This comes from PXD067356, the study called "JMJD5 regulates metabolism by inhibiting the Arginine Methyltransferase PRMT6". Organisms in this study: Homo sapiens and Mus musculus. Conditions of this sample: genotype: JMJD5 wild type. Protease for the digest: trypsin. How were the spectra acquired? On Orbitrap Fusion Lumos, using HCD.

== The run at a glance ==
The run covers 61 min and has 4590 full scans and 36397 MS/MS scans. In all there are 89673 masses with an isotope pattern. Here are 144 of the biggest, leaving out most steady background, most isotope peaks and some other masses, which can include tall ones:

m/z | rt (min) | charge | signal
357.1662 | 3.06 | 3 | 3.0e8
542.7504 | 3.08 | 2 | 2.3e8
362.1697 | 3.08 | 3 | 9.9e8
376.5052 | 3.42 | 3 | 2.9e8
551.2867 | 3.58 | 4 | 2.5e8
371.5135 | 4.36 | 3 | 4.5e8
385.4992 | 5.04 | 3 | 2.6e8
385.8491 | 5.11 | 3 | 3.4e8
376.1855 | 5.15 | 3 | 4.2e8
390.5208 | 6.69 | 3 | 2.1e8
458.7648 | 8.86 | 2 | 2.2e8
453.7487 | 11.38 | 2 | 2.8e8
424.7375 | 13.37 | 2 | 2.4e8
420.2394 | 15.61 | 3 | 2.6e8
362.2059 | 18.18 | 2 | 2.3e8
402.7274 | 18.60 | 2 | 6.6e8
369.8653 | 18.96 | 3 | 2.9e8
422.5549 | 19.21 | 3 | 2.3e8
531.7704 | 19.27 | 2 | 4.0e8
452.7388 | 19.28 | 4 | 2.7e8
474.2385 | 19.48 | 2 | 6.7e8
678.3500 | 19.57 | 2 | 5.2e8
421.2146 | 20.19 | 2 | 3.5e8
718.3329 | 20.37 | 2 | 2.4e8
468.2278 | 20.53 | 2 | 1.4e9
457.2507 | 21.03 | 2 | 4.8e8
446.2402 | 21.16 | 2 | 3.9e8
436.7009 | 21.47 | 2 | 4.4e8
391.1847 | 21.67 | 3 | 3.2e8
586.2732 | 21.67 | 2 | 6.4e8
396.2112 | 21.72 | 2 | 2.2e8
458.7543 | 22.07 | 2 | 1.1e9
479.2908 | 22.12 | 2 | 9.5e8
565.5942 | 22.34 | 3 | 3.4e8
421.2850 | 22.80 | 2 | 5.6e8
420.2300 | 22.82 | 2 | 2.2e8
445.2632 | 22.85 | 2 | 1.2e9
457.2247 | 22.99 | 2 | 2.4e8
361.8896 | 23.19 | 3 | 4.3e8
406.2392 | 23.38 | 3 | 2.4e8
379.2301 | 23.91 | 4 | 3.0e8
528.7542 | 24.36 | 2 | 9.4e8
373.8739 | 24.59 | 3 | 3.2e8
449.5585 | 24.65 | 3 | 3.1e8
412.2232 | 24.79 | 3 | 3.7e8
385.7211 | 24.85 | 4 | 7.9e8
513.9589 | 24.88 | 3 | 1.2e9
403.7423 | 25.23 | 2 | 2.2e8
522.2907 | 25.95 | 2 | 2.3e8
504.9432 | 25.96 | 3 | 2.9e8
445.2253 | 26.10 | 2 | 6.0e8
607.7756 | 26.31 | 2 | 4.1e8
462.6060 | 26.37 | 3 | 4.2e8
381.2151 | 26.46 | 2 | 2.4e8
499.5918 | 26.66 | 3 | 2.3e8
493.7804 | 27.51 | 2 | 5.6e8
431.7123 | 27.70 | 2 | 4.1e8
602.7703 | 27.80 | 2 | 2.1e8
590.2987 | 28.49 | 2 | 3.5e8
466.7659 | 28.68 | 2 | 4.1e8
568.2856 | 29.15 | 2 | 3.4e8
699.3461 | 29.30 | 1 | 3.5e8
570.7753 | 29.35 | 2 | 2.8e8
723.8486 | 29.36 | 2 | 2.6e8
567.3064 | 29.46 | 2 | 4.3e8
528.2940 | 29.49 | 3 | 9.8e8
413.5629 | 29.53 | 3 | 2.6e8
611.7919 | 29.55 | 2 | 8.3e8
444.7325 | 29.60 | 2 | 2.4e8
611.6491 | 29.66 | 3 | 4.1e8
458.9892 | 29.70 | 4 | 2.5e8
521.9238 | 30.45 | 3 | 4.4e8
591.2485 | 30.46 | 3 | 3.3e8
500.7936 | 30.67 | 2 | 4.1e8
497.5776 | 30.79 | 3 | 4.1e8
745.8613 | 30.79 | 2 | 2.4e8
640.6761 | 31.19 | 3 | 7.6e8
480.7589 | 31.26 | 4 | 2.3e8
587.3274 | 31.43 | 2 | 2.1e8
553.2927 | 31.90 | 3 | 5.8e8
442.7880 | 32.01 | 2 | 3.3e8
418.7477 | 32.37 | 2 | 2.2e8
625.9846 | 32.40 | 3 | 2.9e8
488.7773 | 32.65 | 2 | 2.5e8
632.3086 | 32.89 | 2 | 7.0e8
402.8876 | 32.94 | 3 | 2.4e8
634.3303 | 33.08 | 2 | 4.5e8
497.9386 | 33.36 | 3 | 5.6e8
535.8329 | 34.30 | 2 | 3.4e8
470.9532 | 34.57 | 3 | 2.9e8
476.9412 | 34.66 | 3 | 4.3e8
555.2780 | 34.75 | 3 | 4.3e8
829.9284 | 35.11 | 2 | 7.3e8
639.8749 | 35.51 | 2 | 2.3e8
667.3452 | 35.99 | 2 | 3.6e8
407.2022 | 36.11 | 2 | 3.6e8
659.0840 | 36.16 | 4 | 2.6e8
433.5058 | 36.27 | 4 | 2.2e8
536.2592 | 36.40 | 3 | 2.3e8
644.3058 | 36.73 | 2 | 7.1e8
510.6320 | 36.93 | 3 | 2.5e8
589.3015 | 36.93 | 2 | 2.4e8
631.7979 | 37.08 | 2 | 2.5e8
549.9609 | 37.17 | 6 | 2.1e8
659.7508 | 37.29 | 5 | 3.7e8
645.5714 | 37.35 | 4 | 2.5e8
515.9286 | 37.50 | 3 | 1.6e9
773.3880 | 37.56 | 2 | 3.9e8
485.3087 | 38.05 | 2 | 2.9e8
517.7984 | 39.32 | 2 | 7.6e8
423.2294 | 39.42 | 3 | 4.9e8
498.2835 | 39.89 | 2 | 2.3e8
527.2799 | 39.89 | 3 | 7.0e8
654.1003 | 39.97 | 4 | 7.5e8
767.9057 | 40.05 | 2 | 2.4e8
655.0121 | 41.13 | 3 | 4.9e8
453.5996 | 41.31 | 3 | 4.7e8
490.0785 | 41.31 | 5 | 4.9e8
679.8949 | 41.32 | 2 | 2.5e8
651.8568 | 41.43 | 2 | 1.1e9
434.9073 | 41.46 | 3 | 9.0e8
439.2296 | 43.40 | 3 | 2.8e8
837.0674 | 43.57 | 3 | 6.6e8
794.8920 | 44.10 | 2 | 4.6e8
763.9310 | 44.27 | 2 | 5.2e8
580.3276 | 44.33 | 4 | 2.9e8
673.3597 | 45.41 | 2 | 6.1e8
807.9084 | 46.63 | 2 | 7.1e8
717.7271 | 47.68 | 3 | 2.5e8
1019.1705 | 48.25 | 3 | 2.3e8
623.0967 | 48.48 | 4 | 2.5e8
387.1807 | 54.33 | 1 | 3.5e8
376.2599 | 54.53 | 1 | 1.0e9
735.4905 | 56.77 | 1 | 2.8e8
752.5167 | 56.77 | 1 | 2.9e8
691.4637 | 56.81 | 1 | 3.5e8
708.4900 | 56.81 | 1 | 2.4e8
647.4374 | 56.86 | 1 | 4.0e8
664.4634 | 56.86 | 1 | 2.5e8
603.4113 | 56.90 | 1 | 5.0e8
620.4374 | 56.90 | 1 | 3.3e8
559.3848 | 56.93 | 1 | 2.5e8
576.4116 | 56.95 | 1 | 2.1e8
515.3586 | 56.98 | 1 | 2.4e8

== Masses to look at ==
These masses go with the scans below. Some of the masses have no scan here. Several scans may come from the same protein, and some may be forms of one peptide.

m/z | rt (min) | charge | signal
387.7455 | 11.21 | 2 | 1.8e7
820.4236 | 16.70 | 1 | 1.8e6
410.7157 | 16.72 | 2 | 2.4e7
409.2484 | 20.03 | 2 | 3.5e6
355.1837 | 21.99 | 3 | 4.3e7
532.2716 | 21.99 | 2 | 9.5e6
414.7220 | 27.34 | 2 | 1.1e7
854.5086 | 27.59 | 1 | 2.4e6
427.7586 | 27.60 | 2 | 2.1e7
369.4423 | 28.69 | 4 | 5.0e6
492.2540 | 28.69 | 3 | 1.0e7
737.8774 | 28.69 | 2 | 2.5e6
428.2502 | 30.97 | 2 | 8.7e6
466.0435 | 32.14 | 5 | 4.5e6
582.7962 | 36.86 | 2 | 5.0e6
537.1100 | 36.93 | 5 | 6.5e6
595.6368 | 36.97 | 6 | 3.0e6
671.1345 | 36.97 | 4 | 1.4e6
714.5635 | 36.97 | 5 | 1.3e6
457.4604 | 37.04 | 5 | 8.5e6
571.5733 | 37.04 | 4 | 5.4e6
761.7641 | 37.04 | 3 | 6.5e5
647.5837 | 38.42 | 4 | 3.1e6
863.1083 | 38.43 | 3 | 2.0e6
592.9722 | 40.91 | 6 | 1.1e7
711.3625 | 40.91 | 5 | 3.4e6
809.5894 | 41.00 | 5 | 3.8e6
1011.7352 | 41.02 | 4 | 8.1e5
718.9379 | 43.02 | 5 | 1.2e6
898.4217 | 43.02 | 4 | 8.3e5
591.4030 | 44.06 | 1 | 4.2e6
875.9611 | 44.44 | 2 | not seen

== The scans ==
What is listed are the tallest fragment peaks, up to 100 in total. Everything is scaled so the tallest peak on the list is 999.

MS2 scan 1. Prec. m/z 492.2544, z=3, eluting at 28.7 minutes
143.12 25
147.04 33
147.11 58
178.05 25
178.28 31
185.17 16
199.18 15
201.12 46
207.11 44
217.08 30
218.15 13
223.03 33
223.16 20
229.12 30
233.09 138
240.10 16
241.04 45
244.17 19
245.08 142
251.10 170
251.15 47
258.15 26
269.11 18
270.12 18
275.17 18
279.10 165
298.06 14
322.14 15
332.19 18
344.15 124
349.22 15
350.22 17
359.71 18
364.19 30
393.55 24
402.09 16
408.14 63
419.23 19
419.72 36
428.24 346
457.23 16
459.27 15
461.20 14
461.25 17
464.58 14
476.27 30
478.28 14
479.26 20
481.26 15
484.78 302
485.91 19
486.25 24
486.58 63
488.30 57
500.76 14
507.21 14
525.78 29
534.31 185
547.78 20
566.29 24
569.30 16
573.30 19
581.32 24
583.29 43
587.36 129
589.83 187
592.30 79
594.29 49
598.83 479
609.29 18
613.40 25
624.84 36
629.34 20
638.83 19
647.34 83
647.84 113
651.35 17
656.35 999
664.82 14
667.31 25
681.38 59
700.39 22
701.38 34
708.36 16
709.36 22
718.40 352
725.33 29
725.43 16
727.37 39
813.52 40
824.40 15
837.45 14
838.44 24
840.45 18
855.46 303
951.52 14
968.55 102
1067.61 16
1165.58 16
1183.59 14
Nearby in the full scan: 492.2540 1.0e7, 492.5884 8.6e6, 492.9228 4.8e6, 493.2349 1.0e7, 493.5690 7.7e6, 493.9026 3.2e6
Fragment matches: y1 (147.11); y2-NH3 (201.12); int(DE-CO) (217.08); y2 (218.15); int(LH-CO) (223.16); int(EV) (229.12); int(DE) (245.08); a2 (251.10); int(LH) (251.15); int(HM) (269.11); b2 (279.10); y3 (332.19); int(DEV) (344.15); int(VLH) (350.22); y6++ (359.71); b3 (408.14); y7-NH3++ (419.72); y7++ (428.24); int(DEVL) (457.23); y8-NH3++ (476.27); int(EVLH) (479.26); int(VLHM) (481.26); y8++ (484.78); precursor-H2O+++ (486.25); precursor-NH3+++ (486.58); y4 (488.30); b4 (507.21); y9++ (534.31); y5 (587.36); y10-H2O++ (589.83); y10++ (598.83); y11-H2O++ (647.34); y11-NH3++ (647.84); y11++ (656.35); b11++ (664.82); y6-NH3 (701.38); y6 (718.40); y7-NH3 (838.44); y7 (855.46); y8-NH3 (951.52); y8 (968.55); y9 (1067.61)
Sequence: YDEVLHMVRNAK
Match probability: 99%
Protein: Coatomer subunit alpha (COPA, P53621)

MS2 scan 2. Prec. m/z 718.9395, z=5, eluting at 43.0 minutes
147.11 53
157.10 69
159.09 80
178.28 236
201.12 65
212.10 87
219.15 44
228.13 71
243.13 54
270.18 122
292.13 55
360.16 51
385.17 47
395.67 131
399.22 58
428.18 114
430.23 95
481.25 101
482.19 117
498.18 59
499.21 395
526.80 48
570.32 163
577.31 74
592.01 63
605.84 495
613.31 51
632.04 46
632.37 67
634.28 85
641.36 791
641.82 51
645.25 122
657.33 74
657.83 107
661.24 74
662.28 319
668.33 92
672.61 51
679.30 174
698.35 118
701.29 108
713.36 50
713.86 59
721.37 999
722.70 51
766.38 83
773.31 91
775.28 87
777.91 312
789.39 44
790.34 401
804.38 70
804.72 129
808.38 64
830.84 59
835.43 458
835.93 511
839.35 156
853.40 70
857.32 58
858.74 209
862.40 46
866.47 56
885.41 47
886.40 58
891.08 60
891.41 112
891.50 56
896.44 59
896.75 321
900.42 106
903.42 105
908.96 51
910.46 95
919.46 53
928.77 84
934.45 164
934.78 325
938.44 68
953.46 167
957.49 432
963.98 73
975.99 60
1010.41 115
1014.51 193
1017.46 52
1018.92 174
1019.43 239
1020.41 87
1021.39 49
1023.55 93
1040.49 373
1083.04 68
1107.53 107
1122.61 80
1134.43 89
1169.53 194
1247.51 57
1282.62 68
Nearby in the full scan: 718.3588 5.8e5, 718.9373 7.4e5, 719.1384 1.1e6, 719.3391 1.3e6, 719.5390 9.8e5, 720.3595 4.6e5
Fragment matches: y1 (147.11); b2 (212.10); int(LN) (228.13); int(YQ) (292.13); int(PFD) (360.16); int(PTDA) (385.17); b4 (428.18); y12+++ (481.25); b5-NH3 (482.19); int(DMHN) (498.18); b5 (499.21); y8++ (526.80); y9++ (570.32); y10++ (605.84); a6 (634.28); y11++ (641.36); b6-NH3 (645.25); b6 (662.28); y12++ (721.37); b7-NH3 (773.31); y13++ (777.91); b7 (790.34); y20+++ (804.38); y20+++ isotope (804.72); b14-NH3++ (830.84); y14++ (835.43); y14++ isotope (835.93); b14++ (839.35); y21+++ (858.74); b8-H2O (885.41); b8-NH3 (886.40); y22+++ (896.75); b8 (903.42); y15++ (908.96); y23+++ (934.45); y23+++ isotope (934.78); y16++ (957.49); b17-NH3++ (1010.41); y17++ (1014.51); b9 (1017.46); b17++ (1018.92); b17++ isotope (1019.43); y18++ (1083.04); y9-NH3 (1122.61)
Sequence: NPTDAYQLNYDMHNPFDIC(cam)AASYRPIYRGK
Match probability: 98%
Protein: Coatomer subunit alpha (COPA, P53621)

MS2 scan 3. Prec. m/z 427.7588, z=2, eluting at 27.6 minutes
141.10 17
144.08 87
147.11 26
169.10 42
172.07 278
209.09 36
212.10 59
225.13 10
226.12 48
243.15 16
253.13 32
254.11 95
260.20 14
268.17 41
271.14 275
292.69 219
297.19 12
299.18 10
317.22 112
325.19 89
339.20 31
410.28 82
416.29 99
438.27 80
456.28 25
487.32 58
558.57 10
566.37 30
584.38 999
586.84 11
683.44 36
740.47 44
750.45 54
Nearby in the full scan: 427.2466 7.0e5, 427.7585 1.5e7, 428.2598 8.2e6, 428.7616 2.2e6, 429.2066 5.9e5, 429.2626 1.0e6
Fragment matches: int(PA-CO) (141.10); a2 (144.08); y1 (147.11); int(PA) (169.10); b2 (172.07); a3 (243.15); b3-H2O (253.13); b3-NH3 (254.11); y2 (260.20); int(VPA) (268.17); b3 (271.14); y6++ (292.69); y3 (317.22); int(GVPA) (325.19); y4 (416.29); int(PAVGL) (438.27); y5 (487.32); y6 (584.38); y7 (683.44); y8 (740.47)
Sequence: NGVPAVGLK
Match probability: 99%
Protein: Coatomer subunit alpha (COPA, P53621)

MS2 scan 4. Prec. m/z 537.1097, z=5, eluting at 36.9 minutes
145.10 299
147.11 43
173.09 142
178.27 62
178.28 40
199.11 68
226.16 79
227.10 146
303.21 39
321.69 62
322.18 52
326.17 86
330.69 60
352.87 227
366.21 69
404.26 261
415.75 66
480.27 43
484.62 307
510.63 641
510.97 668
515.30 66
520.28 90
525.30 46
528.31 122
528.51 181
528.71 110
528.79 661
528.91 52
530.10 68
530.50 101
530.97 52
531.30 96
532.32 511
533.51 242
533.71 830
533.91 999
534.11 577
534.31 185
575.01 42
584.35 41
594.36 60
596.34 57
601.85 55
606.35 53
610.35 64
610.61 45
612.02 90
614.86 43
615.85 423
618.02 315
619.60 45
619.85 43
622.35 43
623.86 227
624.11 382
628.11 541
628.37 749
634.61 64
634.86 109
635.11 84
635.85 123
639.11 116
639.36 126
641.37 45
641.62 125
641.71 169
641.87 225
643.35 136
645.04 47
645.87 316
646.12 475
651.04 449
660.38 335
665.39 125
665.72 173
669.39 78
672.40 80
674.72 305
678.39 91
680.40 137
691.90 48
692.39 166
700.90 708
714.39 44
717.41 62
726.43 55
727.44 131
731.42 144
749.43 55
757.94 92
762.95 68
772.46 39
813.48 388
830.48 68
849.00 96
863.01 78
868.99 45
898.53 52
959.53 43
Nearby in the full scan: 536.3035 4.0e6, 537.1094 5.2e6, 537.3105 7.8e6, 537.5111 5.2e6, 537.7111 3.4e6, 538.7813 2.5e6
Fragment matches: a2 (145.10); y1 (147.11); b2 (173.09); int(PE-CO) (199.11); int(PK) (226.16); int(PE) (227.10); y2 (303.21); y5-H2O++ (321.69); y5-NH3++ (322.18); int(PEV) (326.17); y5++ (330.69); y9+++ (352.87); y6++ (366.21); y3 (404.26); y7++ (415.75); y8++ (480.27); y13+++ (484.62); y4-NH3 (515.30); y9-NH3++ (520.28); y9++ (528.79); y4 (532.32); precursor-H2O^5 (533.51); precursor-NH3^5 (533.71); precursor-NH3^5 isotope (533.91); precursor-NH3^5 2nd isotope (534.11); precursor-NH3^5 3rd isotope (534.31); b16+++ (575.01); b11++ (615.85); b17+++ (618.02); int(PKPEVA) (622.35); y11++ (641.37); y5-NH3 (643.35); b18+++ (651.04); y5 (660.38); b12++ (672.40); b19+++ (674.72); b13-H2O++ (691.90); b13-NH3++ (692.39); b13++ (700.90); y6-NH3 (714.39); b20+++ (717.41); y13++ (726.43); y6 (731.42); b14++ (749.43); b15++ (813.48); y7 (830.48); y8 (959.53)
Sequence: TAATFARRLLELGPKPEVAQQTRK
Match probability: 99%
Protein: Coatomer subunit alpha (COPA, P53621)

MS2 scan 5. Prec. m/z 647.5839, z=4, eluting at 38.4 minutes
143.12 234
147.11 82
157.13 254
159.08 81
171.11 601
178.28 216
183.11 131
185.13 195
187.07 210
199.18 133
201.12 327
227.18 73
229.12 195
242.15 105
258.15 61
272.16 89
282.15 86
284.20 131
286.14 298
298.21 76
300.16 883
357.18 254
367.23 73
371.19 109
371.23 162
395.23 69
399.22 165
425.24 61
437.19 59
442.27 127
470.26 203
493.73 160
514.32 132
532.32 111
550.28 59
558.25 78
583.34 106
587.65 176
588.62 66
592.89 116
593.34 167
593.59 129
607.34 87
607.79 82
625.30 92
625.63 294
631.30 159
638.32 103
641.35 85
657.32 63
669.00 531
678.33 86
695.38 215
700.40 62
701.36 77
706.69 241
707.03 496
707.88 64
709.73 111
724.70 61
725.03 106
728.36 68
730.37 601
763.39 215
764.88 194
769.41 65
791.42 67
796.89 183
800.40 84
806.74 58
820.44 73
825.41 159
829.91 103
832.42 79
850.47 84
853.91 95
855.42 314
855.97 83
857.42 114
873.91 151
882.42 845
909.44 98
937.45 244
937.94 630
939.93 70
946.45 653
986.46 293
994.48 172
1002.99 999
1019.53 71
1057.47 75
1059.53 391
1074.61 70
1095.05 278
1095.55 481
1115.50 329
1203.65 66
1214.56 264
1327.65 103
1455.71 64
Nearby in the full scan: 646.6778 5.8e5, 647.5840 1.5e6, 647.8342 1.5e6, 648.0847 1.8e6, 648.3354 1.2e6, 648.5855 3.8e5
Fragment matches: a2 (143.12); y1 (147.11); int(AL-CO) (157.13); int(GE-CO) (159.08); b2 (171.11); int(AL) (185.13); int(GE) (187.07); int(LL-CO) (199.18); int(EV-CO) (201.12); int(LL) (227.18); int(EV) (229.12); int(LQ) (242.15); a3 (272.16); b3-H2O (282.15); int(VAL) (284.20); int(GEV) (286.14); int(ALL) (298.21); b3 (300.16); int(GEVA) (357.18); a4 (371.23); b4 (399.22); int(QGNH) (437.19); a5 (442.27); b5 (470.26); y7++ (493.73); y4 (532.32); y8++ (558.25); b6 (583.34); y14+++ (588.62); y9++ (607.79); y15+++ (631.30); y16+++ (669.00); y5 (695.38); y17+++ (706.69); y17+++ isotope (707.03); y11++ (728.36); y18+++ (730.37); y19+++ (763.39); y12++ (796.89); y21+++ (825.41); y13++ (853.91); y6 (855.42); y14-NH3++ (873.91); y14++ (882.42); y15-H2O++ (937.45); y15-NH3++ (937.94); y15++ (946.45); y7 (986.46); y16-NH3++ (994.48); y16++ (1002.99); y17++ (1059.53); y18++ (1095.05); y18++ isotope (1095.55); y8 (1115.50); y9 (1214.56); y10 (1327.65); y11 (1455.71)
Sequence: LGEVALLQGNHQIVEMC(cam)YQRTK
Match probability: 99%
Protein: Coatomer subunit alpha (COPA, P53621)

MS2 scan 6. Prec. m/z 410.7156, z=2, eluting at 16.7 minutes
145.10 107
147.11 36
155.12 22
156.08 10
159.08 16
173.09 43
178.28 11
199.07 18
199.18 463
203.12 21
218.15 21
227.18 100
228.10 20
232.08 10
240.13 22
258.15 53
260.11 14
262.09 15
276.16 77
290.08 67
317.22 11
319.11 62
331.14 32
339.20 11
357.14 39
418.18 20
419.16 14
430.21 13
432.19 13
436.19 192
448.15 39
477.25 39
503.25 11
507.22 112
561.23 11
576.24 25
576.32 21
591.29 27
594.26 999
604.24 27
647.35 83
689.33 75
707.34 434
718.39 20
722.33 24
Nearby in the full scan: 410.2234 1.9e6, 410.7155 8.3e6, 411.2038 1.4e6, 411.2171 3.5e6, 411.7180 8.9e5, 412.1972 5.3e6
Fragment matches: y1 (147.11); int(SA) (159.08); a2 (199.18); b2 (227.18); int(AC(cam)) (232.08); y2-H2O (258.15); int(C(cam)E-CO) (262.09); y2 (276.16); int(C(cam)E) (290.08); int(SAC(cam)) (319.11); y3-H2O (418.18); y3-NH3 (419.16); int(LSAC(cam)) (432.19); y3 (436.19); int(SAC(cam)E) (448.15); y4 (507.22); y5-H2O (576.24); y5 (594.26); y6-H2O (689.33); y6 (707.34)
Sequence: ILSAC(cam)EK
Match probability: 99%
Protein: Coatomer subunit alpha (COPA, P53621)

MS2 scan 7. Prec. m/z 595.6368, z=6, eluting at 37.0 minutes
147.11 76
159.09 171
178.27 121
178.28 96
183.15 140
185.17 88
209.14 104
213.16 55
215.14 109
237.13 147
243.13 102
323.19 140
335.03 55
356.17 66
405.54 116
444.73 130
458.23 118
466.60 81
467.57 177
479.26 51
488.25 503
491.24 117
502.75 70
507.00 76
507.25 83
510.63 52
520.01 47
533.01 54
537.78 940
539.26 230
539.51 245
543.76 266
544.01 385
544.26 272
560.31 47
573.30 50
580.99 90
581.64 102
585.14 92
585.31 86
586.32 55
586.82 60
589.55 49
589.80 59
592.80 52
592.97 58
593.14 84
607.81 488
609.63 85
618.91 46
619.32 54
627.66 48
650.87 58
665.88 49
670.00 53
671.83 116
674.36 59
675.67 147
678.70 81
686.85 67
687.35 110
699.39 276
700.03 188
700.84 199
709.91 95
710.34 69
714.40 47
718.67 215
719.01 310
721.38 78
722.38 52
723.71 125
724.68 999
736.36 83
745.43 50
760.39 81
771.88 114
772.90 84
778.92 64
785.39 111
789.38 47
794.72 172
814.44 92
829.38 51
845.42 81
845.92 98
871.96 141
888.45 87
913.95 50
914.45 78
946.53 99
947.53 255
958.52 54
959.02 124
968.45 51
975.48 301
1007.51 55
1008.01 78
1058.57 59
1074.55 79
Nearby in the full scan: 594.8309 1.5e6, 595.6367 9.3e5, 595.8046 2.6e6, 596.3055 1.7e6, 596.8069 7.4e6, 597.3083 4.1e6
Fragment matches: y1 (147.11); imm. W (159.09); int(VL-CO) (185.17); a2 (209.14); int(VL) (213.16); int(LE-CO) (215.14); b2 (237.13); int(LE) (243.13); y5++ (323.19); int(AFH) (356.17); b11+++ (405.54); y8++ (444.73); y13+++ (466.60); b12+++ (467.57); b4 (479.26); y9++ (488.25); b13+++ (491.24); y10++ (537.78); y16+++ (581.64); precursor-NH3^6 (592.80); precursor-NH3^6 isotope (592.97); precursor-NH3^6 2nd isotope (593.14); b11++ (607.81); b16+++ (609.63); y12++ (650.87); b18+++ (675.67); y13++ (699.39); y19+++ (700.03); b12++ (700.84); y20+++ (723.71); b19+++ (724.68); b13++ (736.36); y6 (760.39); b14++ (771.88); b21+++ (794.72); b15++ (845.42); b15++ isotope (845.92); y16++ (871.96); y8 (888.45); b16++ (913.95); b16++ isotope (914.45); y9 (975.48); y10 (1074.55)
Sequence: HVLEGHDRGVNWAAFHPTM(ox)PLIVSGADDRQVK
Match probability: 99%
Protein: Coatomer subunit alpha (COPA, P53621)

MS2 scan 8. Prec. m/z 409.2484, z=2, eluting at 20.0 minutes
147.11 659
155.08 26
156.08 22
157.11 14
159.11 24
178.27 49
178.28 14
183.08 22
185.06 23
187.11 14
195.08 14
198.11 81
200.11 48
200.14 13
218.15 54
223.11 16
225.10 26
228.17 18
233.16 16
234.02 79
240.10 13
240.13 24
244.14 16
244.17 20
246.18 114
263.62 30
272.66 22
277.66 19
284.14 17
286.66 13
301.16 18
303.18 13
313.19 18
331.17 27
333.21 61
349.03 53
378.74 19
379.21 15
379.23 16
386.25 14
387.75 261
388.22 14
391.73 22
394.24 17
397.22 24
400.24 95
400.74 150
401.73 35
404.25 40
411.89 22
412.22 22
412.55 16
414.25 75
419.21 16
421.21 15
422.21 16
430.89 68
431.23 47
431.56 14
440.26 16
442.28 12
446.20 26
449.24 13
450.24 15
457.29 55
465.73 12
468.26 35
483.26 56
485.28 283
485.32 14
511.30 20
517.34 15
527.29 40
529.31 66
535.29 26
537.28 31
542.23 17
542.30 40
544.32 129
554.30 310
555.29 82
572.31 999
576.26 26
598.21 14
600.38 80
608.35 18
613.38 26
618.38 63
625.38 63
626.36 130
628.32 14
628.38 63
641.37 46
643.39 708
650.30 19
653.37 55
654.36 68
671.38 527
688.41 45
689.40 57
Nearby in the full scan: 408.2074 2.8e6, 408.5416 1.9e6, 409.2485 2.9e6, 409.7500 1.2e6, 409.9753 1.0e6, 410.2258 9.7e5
Fragment matches: y1 (147.11); int(SV-CO) (159.11); int(SV) (187.11); b1 (200.11); y2-H2O (228.17); y2 (246.18); b5-H2O++ (277.66); b2-NH3 (284.14); b5++ (286.66); b2 (301.16); y3 (333.21); a3 (386.25); b3-NH3 (397.22); precursor-H2O++ (400.24); precursor-NH3++ (400.74); y4 (404.25); b3 (414.25); a4 (457.29); b4-NH3 (468.26); b4 (485.28); y5 (517.34); a5 (544.32); b5-H2O (554.30); b5-NH3 (555.29); b5 (572.31); y6 (618.38); a6 (643.39); b6-H2O (653.37); b6-NH3 (654.36); b6 (671.38)
Sequence: (carb)-RTLASVK
Match probability: 90%
Protein: Coatomer subunit alpha (COPA, P53621)

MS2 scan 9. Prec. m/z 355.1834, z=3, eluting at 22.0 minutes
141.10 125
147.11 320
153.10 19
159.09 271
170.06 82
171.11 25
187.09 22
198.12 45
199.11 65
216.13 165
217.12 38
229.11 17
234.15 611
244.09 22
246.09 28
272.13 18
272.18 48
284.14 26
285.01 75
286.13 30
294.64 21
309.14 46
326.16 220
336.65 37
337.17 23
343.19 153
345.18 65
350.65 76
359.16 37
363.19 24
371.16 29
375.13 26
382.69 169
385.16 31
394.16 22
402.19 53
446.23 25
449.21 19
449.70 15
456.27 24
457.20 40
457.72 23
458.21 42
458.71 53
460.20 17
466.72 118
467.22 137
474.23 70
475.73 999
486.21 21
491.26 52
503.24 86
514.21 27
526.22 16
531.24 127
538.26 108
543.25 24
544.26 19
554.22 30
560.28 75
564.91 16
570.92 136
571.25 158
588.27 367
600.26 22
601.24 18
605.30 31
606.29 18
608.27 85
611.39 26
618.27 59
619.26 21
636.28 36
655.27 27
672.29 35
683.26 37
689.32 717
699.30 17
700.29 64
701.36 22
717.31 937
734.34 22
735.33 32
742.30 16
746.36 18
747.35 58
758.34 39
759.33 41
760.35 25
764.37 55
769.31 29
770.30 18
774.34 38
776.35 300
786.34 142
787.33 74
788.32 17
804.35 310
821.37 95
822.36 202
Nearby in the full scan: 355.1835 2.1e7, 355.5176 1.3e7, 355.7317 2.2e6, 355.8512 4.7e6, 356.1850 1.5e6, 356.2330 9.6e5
Fragment matches: y1 (147.11); imm. W (159.09); y2-H2O (216.13); y2-NH3 (217.12); y2 (234.15); a2 (272.18); y3-H2O (345.18); y3 (363.19); int(MNE) (375.13); y6++ (382.69); int(RMN) (402.19); b3 (456.27); y4-NH3 (460.20); y7-H2O++ (466.72); y7-NH3++ (467.22); int(WRM) (474.23); y7++ (475.73); int(RMNE) (531.24); int(WRMN) (588.27); y5 (608.27); b5 (701.36); y6-H2O (746.36); y6-NH3 (747.35); y6 (764.37)
Sequence: IWRMNESK
Match probability: 99%
Protein: Coatomer subunit alpha (COPA, P53621)

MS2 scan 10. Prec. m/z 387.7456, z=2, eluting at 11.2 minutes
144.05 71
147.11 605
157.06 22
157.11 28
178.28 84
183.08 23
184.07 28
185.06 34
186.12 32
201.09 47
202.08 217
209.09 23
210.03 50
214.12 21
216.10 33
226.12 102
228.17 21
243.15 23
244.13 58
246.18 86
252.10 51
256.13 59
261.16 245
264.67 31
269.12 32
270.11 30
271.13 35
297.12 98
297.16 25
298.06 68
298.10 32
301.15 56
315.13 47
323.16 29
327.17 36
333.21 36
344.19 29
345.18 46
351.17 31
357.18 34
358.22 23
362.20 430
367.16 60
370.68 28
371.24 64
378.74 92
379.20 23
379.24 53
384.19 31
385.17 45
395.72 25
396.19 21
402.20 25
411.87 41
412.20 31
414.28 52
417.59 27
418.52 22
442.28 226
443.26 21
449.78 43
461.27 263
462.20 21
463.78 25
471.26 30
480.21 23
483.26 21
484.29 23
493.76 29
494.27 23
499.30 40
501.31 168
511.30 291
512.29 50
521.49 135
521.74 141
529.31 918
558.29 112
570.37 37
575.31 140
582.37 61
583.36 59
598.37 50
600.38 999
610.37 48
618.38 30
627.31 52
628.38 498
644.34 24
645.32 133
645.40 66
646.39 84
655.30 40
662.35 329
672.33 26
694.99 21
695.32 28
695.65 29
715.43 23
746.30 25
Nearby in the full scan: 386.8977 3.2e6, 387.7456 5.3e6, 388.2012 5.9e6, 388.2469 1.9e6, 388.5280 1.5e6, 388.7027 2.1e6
Compared with scan 8, the neutral mass is about 43.01 Da lighter. Recurring here: that scan's y1, y2, y3 and y6. Shifted by that mass: that scan's b3 to 371.24, b4 to 442.28, b5 to 529.31, b6 to 628.38.
Fragment matches: y1 (147.11); y2-H2O (228.17); y2 (246.18); y3 (333.21); b3 (371.24); precursor-H2O++ (378.74); precursor-NH3++ (379.24); a4 (414.28); b4 (442.28); a5 (501.31); b5-H2O (511.30); b5-NH3 (512.29); b5 (529.31); a6 (600.38); b6-H2O (610.37); y6 (618.38); b6 (628.38)
Sequence: RTLASVK
Match probability: 95%
Protein: Coatomer subunit alpha (COPA, P53621)

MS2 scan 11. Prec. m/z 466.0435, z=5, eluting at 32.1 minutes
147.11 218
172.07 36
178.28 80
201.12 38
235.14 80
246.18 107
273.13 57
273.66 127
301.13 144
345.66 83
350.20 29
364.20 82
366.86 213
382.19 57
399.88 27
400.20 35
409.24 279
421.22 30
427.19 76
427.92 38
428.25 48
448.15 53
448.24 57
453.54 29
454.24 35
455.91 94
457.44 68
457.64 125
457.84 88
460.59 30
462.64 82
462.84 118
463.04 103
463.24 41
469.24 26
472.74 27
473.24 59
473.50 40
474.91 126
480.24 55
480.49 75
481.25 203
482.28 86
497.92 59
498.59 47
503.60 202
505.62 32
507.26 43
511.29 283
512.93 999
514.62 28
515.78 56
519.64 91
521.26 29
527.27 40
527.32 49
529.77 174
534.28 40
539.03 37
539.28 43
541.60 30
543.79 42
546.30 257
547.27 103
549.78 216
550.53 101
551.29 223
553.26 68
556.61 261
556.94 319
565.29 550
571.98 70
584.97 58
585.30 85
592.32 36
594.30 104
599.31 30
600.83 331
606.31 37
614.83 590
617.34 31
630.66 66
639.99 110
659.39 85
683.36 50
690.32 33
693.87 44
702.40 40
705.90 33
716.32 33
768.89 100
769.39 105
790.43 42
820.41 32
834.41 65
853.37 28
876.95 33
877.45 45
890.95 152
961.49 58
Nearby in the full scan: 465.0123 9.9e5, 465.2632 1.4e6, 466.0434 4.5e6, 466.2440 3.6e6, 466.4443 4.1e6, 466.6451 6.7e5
Fragment matches: y1 (147.11); int(GN) (172.07); y2 (246.18); int(HY-CO) (273.13); y4++ (273.66); int(HY) (301.13); b5++ (364.20); y9+++ (366.86); int(MLH) (382.19); y10+++ (399.88); int(HYV) (400.20); y3 (409.24); b7++ (448.24); int(ERPA) (454.24); b11+++ (455.91); precursor-NH3^5 (462.64); precursor-NH3^5 isotope (462.84); precursor-NH3^5 2nd isotope (463.04); precursor-NH3^5 3rd isotope (463.24); y8-NH3++ (472.74); b12+++ (474.91); y8++ (481.25); b13+++ (512.93); b8-NH3++ (521.26); b8++ (529.77); y4 (546.30); y9++ (549.78); b14+++ (556.61); b14+++ isotope (556.94); b9++ (565.29); b15+++ (594.30); y10++ (599.31); b10-NH3++ (606.31); b10++ (614.83); b16+++ (639.99); y5 (659.39); b11++ (683.36); b13++ (768.89); b13++ isotope (769.39); y6 (790.43); b14++ (834.41); b15++ (890.95); y8 (961.49)
Sequence: (carb)-LERERPAYAVHGNMLHYVK
Match probability: 60%
Competing matches: anything else (40%)
Protein: Coatomer subunit alpha (COPA, P53621), if the peptide is right

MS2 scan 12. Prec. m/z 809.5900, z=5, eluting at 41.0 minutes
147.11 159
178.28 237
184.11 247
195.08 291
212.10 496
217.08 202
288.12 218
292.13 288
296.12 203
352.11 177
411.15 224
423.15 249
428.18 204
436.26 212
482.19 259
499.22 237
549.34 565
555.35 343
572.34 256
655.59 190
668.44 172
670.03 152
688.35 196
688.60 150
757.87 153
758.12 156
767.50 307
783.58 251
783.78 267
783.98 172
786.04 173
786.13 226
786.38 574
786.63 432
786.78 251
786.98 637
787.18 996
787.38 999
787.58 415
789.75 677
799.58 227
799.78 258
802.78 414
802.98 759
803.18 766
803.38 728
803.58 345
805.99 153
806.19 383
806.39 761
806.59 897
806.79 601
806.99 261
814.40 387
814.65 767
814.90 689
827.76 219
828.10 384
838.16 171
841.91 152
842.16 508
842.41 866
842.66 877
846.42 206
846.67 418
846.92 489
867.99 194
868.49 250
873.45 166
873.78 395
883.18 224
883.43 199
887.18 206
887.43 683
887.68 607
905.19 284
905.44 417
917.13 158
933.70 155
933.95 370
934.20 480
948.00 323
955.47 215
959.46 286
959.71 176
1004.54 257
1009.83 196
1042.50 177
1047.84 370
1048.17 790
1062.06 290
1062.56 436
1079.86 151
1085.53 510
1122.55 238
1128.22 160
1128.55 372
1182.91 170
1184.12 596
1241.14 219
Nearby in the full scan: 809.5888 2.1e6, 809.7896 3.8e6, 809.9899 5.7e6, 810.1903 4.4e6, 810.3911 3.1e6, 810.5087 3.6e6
Against scan 2, this peptide measures about 453.25 Da heavier. The peaks in common include that scan's b2, b4, b5 and y1. Shifted by that mass, divided by the ion's charge: scan 2's y11++ to 867.99 (y15++ here), y12++ to 948.00 (y16++ here), y13++ to 1004.54 (y17++ here), y14++ to 1062.06 (y18++ here), y16++ to 1184.12 (y20++ here).
Fragment matches: y1 (147.11); a2 (184.11); b2-NH3 (195.08); b2 (212.10); int(TDA) (288.12); b3-NH3 (296.12); b4-NH3 (411.15); b4 (428.18); b5-NH3 (482.19); b5 (499.22); y17+++ (670.03); y33^5 (786.78); y33^5 isotope (786.98); y33^5 2nd isotope (787.18); y33^5 3rd isotope (787.38); y20+++ (789.75); precursor-H2O^5 (805.99); precursor-NH3^5 (806.19); precursor-NH3^5 isotope (806.39); precursor-NH3^5 2nd isotope (806.59); precursor-NH3^5 3rd isotope (806.79); y21+++ (827.76); y21+++ isotope (828.10); y15++ (867.99); y15++ isotope (868.49); y22+++ (873.45); y22+++ isotope (873.78); y23+++ (917.13); y16++ (948.00); y24+++ (955.47); y17++ (1004.54); y25+++ (1009.83); y26+++ (1047.84); y26+++ isotope (1048.17); y18++ (1062.06); y18++ isotope (1062.56); y27+++ (1085.53); y28+++ (1128.22); y28+++ isotope (1128.55); y20++ (1184.12); y21++ (1241.14)
Sequence: NPTDAYQLNYDMHNPFDIC(cam)AASYRPIYRGKPVEK
Match probability: 99%
Protein: Coatomer subunit alpha (COPA, P53621)

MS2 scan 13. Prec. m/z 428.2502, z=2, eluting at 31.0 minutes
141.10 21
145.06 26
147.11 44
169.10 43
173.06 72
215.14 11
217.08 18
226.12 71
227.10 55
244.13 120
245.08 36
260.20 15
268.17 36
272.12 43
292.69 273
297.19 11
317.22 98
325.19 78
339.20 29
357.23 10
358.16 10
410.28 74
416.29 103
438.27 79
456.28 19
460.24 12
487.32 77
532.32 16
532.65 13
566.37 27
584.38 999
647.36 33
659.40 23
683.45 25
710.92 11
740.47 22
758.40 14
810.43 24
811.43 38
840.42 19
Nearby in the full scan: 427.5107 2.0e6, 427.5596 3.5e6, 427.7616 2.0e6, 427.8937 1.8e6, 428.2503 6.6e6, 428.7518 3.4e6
Compared with scan 3, this peptide measures about 0.98 Da heavier. The peaks in common include scan 3's y2, y3, y4, y5, y6, y6++, y7 and y8. Shifted by that mass: that scan's b2 to 173.06, b3 to 272.12.
Fragment matches: int(PA-CO) (141.10); a2 (145.06); y1 (147.11); int(PA) (169.10); b2 (173.06); a3 (244.13); y2 (260.20); int(VPA) (268.17); b3 (272.12); y6++ (292.69); y3 (317.22); int(GVPA) (325.19); y4 (416.29); int(PAVGL) (438.27); y5 (487.32); y6 (584.38); y7 (683.45); y8 (740.47)
Sequence: N(deam)GVPAVGLK
Match probability: 99%
Protein: Coatomer subunit alpha (COPA, P53621)

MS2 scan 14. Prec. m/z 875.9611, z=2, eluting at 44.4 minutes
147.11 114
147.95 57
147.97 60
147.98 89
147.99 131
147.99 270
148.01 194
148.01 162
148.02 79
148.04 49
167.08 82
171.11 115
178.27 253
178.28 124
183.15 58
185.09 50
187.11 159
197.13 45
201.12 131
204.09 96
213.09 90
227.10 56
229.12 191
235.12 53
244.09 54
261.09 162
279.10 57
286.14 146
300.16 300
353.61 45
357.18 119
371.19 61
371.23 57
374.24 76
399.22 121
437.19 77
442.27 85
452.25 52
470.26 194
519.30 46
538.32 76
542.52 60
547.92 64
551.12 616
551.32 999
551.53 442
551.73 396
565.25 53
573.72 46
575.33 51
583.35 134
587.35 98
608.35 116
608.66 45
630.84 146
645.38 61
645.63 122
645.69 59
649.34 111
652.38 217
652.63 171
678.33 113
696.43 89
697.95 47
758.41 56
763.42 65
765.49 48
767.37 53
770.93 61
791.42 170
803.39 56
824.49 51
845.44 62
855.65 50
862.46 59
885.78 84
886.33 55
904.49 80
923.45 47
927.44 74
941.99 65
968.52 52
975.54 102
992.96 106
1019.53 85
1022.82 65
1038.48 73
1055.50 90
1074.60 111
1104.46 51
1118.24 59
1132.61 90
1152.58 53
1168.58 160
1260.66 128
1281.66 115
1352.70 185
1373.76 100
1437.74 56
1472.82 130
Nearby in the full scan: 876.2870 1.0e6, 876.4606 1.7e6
Compared with scan 5, the neutral mass is about 836.40 Da lighter. The peaks in common include scan 5's b2, b3, b4, b5 and b6. Moved by the same mass: that scan's y8 to 279.10 (y2 here).
Fragment matches: b2 (171.11); y2-H2O (261.09); y2 (279.10); int(GEV) (286.14); b3 (300.16); int(GEVA) (357.18); a4 (371.23); b4 (399.22); int(QGNH) (437.19); a5 (442.27); b5-H2O (452.25); b5 (470.26); b6 (583.35); b12++ (630.84); b7 (696.43); b8 (824.49); y8 (927.44); y9 (1055.50); b11 (1132.61); y10 (1168.58); y11 (1281.66); y12 (1352.70); b13 (1373.76); b14 (1472.82)
Sequence: LGEVALLQGNHQIVEM
Match probability: 99%
Protein: Coatomer subunit alpha (COPA, P53621)

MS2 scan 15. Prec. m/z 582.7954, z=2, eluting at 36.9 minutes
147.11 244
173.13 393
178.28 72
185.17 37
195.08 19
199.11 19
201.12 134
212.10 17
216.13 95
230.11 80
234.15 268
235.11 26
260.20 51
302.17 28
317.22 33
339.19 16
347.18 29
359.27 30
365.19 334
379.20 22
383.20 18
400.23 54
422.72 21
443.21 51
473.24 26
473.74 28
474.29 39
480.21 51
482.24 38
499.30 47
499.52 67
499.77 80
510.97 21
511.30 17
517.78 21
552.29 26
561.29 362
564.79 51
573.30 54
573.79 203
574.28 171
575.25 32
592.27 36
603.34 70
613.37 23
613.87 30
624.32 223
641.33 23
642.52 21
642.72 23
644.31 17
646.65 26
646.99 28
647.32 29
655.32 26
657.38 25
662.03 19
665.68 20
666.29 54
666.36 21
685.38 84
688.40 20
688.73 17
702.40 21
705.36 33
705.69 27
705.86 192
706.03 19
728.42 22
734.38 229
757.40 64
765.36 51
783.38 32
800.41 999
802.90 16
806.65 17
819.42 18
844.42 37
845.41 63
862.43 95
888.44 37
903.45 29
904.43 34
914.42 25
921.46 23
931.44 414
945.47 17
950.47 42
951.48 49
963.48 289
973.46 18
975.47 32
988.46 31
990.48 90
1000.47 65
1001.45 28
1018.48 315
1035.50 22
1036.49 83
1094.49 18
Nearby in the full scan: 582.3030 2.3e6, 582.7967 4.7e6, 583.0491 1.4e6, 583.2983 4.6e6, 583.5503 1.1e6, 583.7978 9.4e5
Fragment matches: y1 (147.11); a2 (216.13); y2 (234.15); y3-H2O (347.18); y3 (365.19); b3-NH3 (383.20); b3 (400.23); y4 (480.21); b4 (499.30); y8++ (517.78); precursor-H2O++ (573.79); precursor-NH3++ (574.28); a5 (657.38); y5 (666.29); b5 (685.38); y6 (765.36); b6-NH3 (783.38); b6 (800.41); y7-H2O (903.45); y7-NH3 (904.43); b7-NH3 (914.42); y7 (921.46); b7 (931.44); a8 (990.48); b8-H2O (1000.47); b8-NH3 (1001.45); b8 (1018.48)
Sequence: (carb)-SIRVWDMSK
Match probability: 90%
Protein: Coatomer subunit alpha (COPA, P53621)

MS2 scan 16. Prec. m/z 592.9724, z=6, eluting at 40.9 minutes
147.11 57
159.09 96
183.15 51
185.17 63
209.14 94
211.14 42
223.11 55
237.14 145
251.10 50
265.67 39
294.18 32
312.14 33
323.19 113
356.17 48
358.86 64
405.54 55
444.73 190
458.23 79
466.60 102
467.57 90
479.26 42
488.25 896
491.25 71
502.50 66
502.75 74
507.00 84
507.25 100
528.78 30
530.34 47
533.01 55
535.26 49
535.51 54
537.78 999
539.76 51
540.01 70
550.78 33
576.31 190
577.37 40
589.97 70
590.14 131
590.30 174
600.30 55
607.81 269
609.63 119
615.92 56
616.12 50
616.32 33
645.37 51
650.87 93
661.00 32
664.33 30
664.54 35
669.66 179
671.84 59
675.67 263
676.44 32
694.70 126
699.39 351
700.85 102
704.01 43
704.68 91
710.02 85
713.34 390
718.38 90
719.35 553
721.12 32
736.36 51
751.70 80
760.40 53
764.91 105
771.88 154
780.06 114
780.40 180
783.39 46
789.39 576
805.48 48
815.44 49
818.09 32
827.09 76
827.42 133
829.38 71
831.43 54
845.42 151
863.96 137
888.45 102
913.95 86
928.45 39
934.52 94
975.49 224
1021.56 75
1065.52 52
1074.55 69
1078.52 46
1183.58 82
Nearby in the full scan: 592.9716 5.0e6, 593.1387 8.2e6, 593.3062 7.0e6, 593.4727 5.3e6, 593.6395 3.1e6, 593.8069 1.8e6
Relative to scan 7, this peptide measures about 15.99 Da lighter. Recurring here: scan 7's y8++, y9, y9++, y10, y10++, y12++, y13++ and y13+++. Moved by the same mass, divided by the ion's charge: that scan's b19+++ to 719.35, b21+++ to 789.39, y16++ to 863.96, y16+++ to 576.31, y19+++ to 694.70.
Fragment matches: y1 (147.11); imm. W (159.09); int(PL-CO) (183.15); a2 (209.14); int(PL) (211.14); b2 (237.14); y4++ (265.67); y5++ (323.19); int(AFH) (356.17); y10+++ (358.86); b11+++ (405.54); y8++ (444.73); y13+++ (466.60); b12+++ (467.57); b4 (479.26); y9++ (488.25); b13+++ (491.25); y10-H2O++ (528.78); y4 (530.34); y10++ (537.78); b10++ (550.78); y16+++ (576.31); precursor-H2O^6 (589.97); precursor-NH3^6 (590.14); precursor-NH3^6 isotope (590.30); b11++ (607.81); b16+++ (609.63); y5 (645.37); y12++ (650.87); b18+++ (675.67); y19+++ (694.70); y13++ (699.39); b12++ (700.85); y20+++ (718.38); b19+++ (719.35); b13++ (736.36); b20+++ (751.70); y6 (760.40); y14++ (764.91); b14++ (771.88); b21+++ (789.39); y15++ (815.44); b22+++ (827.09); b22+++ isotope (827.42); y7 (831.43); b15++ (845.42); y16++ (863.96); y8 (888.45); b16++ (913.95); y9 (975.49); y10 (1074.55); b19++ (1078.52); b21++ (1183.58)
Sequence: HVLEGHDRGVNWAAFHPTMPLIVSGADDRQVK
Match probability: 99%
Protein: Coatomer subunit alpha (COPA, P53621)
Likely also present: YSEEVLAVFK, 2+, precursor 592.81. Ions: b2 (251.10); y2 (294.18); y5 (577.37); y6 (676.44); y7 (805.48); y8 (934.52); y9 (1021.56)

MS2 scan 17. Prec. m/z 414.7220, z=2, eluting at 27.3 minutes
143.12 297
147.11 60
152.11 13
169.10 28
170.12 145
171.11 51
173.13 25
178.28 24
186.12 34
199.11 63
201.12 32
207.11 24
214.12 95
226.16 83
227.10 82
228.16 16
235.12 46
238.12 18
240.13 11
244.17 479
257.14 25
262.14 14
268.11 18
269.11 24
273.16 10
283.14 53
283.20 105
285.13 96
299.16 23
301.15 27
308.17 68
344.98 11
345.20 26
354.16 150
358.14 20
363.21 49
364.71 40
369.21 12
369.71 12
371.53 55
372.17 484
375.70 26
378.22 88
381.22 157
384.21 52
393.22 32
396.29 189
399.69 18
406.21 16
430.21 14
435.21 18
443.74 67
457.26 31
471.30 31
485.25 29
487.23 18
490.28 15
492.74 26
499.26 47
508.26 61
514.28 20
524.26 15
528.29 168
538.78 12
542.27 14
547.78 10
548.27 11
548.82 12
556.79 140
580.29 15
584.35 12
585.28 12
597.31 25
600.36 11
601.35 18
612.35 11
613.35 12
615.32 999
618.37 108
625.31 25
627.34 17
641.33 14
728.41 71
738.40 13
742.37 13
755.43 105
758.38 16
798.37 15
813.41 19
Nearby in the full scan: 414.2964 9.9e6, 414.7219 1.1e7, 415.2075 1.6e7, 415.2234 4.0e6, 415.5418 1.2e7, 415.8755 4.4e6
Fragment matches: y1 (147.11); int(LS-CO) (173.13); a2 (186.12); int(LS) (201.12); b2 (214.12); y2-H2O (226.16); int(HP) (235.12); y2 (244.17); int(FH-CO) (257.14); a3 (273.16); b3-H2O (283.14); int(FH) (285.13); y5-H2O++ (299.16); b3 (301.15); y5++ (308.17); int(SFH-H2O) (354.16); y3-H2O (363.21); y6++ (364.71); int(SFH) (372.17); y3 (381.22); precursor-NH3++ (406.21); b4-H2O (430.21); int(LSFH) (485.25); y4 (528.29); b5 (585.28); y5-H2O (597.31); y5 (615.32); y6 (728.41)
Sequence: (carb)-GLSFHPK
Match probability: 85%
Competing matches: anything else (15%)
Protein: Coatomer subunit alpha (COPA, P53621)

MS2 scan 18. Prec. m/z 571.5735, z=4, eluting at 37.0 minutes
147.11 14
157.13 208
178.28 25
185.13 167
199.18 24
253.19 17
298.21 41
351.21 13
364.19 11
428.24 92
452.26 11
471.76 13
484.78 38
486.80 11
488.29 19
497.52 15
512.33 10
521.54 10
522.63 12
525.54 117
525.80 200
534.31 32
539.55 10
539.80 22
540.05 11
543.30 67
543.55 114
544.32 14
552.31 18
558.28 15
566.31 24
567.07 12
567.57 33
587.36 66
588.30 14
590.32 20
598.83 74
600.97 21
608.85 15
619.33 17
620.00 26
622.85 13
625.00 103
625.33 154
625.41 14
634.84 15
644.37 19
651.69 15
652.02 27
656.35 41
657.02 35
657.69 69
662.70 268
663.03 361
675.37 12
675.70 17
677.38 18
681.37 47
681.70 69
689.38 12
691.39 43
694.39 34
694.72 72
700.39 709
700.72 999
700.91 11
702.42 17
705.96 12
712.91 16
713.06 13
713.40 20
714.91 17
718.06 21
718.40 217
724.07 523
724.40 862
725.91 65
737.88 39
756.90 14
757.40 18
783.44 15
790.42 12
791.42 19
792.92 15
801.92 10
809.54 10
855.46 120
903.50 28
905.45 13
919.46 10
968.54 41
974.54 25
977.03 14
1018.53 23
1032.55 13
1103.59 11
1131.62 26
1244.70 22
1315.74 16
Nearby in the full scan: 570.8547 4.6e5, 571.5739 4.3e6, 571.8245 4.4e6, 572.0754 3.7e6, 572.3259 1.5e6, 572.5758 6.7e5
Against scan 1, the neutral mass is about 808.52 Da heavier. Shared peaks include scan 1's y6, y7, y7++, y8, y8++, y9++, y10++ and y11++. Shifted by that mass: scan 1's b4 to 1315.74 (b11 here).
Fragment matches: y1 (147.11); a2 (157.13); b2 (185.13); b3 (298.21); y7++ (428.24); y8++ (484.78); b8++ (486.80); y4 (488.29); int(INRK) (512.33); b13+++ (522.63); y17++++ (525.54); y9-NH3++ (525.80); y9++ (534.31); y18++++ (543.30); y18++++ isotope (543.55); b9++ (544.32); b14+++ (566.31); precursor-H2O++++ (567.07); y5 (587.36); y10-NH3++ (590.32); y10++ (598.83); y15+++ (625.00); y15+++ isotope (625.33); y11++ (656.35); y16+++ (662.70); y16+++ isotope (663.03); b17+++ (689.38); y17+++ (700.39); y17+++ isotope (700.72); b18+++ (713.06); b12++ (714.91); y6 (718.40); y18+++ (724.07); y18+++ isotope (724.40); y12++ (737.88); b13++ (783.44); y13-H2O++ (792.92); y13++ (801.92); b7 (809.54); y7 (855.46); y8 (968.54); b11 (1315.74)
Sequence: LALINRKYDEVLHMVRNAK
Match probability: 99%
Protein: Coatomer subunit alpha (COPA, P53621)

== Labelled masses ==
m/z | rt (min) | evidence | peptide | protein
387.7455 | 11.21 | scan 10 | RTLASVK | COPA
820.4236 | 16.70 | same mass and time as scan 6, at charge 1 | ILSAC(cam)EK | COPA
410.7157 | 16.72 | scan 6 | ILSAC(cam)EK | COPA
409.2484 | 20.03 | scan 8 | (carb)-RTLASVK | COPA
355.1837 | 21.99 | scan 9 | IWRMNESK | COPA
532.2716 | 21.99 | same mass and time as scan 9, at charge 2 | IWRMNESK | COPA
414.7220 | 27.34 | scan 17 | (carb)-GLSFHPK | COPA
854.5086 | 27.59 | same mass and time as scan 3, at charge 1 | NGVPAVGLK | COPA
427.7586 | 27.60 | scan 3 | NGVPAVGLK | COPA
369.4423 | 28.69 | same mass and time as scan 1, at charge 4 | YDEVLHMVRNAK | COPA
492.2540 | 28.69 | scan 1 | YDEVLHMVRNAK | COPA
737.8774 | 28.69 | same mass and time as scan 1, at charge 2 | YDEVLHMVRNAK | COPA
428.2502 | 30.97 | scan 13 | N(deam)GVPAVGLK | COPA
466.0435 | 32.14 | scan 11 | (carb)-LERERPAYAVHGNMLHYVK (uncertain) | COPA, if the peptide is right
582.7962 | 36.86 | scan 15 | (carb)-SIRVWDMSK | COPA
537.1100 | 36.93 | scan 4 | TAATFARRLLELGPKPEVAQQTRK | COPA
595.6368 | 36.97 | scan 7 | HVLEGHDRGVNWAAFHPTM(ox)PLIVSGADDRQVK | COPA
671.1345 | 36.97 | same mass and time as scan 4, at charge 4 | TAATFARRLLELGPKPEVAQQTRK | COPA
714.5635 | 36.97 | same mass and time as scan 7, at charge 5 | HVLEGHDRGVNWAAFHPTM(ox)PLIVSGADDRQVK | COPA
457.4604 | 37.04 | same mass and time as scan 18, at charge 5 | LALINRKYDEVLHMVRNAK | COPA
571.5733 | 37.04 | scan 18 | LALINRKYDEVLHMVRNAK | COPA
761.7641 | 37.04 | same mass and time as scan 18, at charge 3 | LALINRKYDEVLHMVRNAK | COPA
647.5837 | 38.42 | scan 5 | LGEVALLQGNHQIVEMC(cam)YQRTK | COPA
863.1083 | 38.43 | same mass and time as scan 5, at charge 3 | LGEVALLQGNHQIVEMC(cam)YQRTK | COPA
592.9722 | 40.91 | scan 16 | HVLEGHDRGVNWAAFHPTMPLIVSGADDRQVK | COPA
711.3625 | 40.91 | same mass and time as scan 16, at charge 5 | HVLEGHDRGVNWAAFHPTMPLIVSGADDRQVK | COPA
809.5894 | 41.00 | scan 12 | NPTDAYQLNYDMHNPFDIC(cam)AASYRPIYRGKPVEK | COPA
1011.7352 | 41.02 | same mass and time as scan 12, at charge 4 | NPTDAYQLNYDMHNPFDIC(cam)AASYRPIYRGKPVEK | COPA
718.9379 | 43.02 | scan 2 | NPTDAYQLNYDMHNPFDIC(cam)AASYRPIYRGK | COPA
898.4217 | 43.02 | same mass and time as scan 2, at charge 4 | NPTDAYQLNYDMHNPFDIC(cam)AASYRPIYRGK | COPA
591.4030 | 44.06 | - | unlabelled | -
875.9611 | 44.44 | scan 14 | LGEVALLQGNHQIVEM | COPA

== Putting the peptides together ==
- Scans 1, 2, 3, 4, 5, 6, 7, 8, 9, 10, 12, 13, 14, 15, 16, 17 and 18: 14 peptides of Coatomer subunit alpha (COPA, P53621). These scans cover residues 14-20, 199-238, 272-280, 481-487, 601-619, 677-698, 994-1002 and 1120-1184 of its 1224 residues. Scan 11 may belong here too.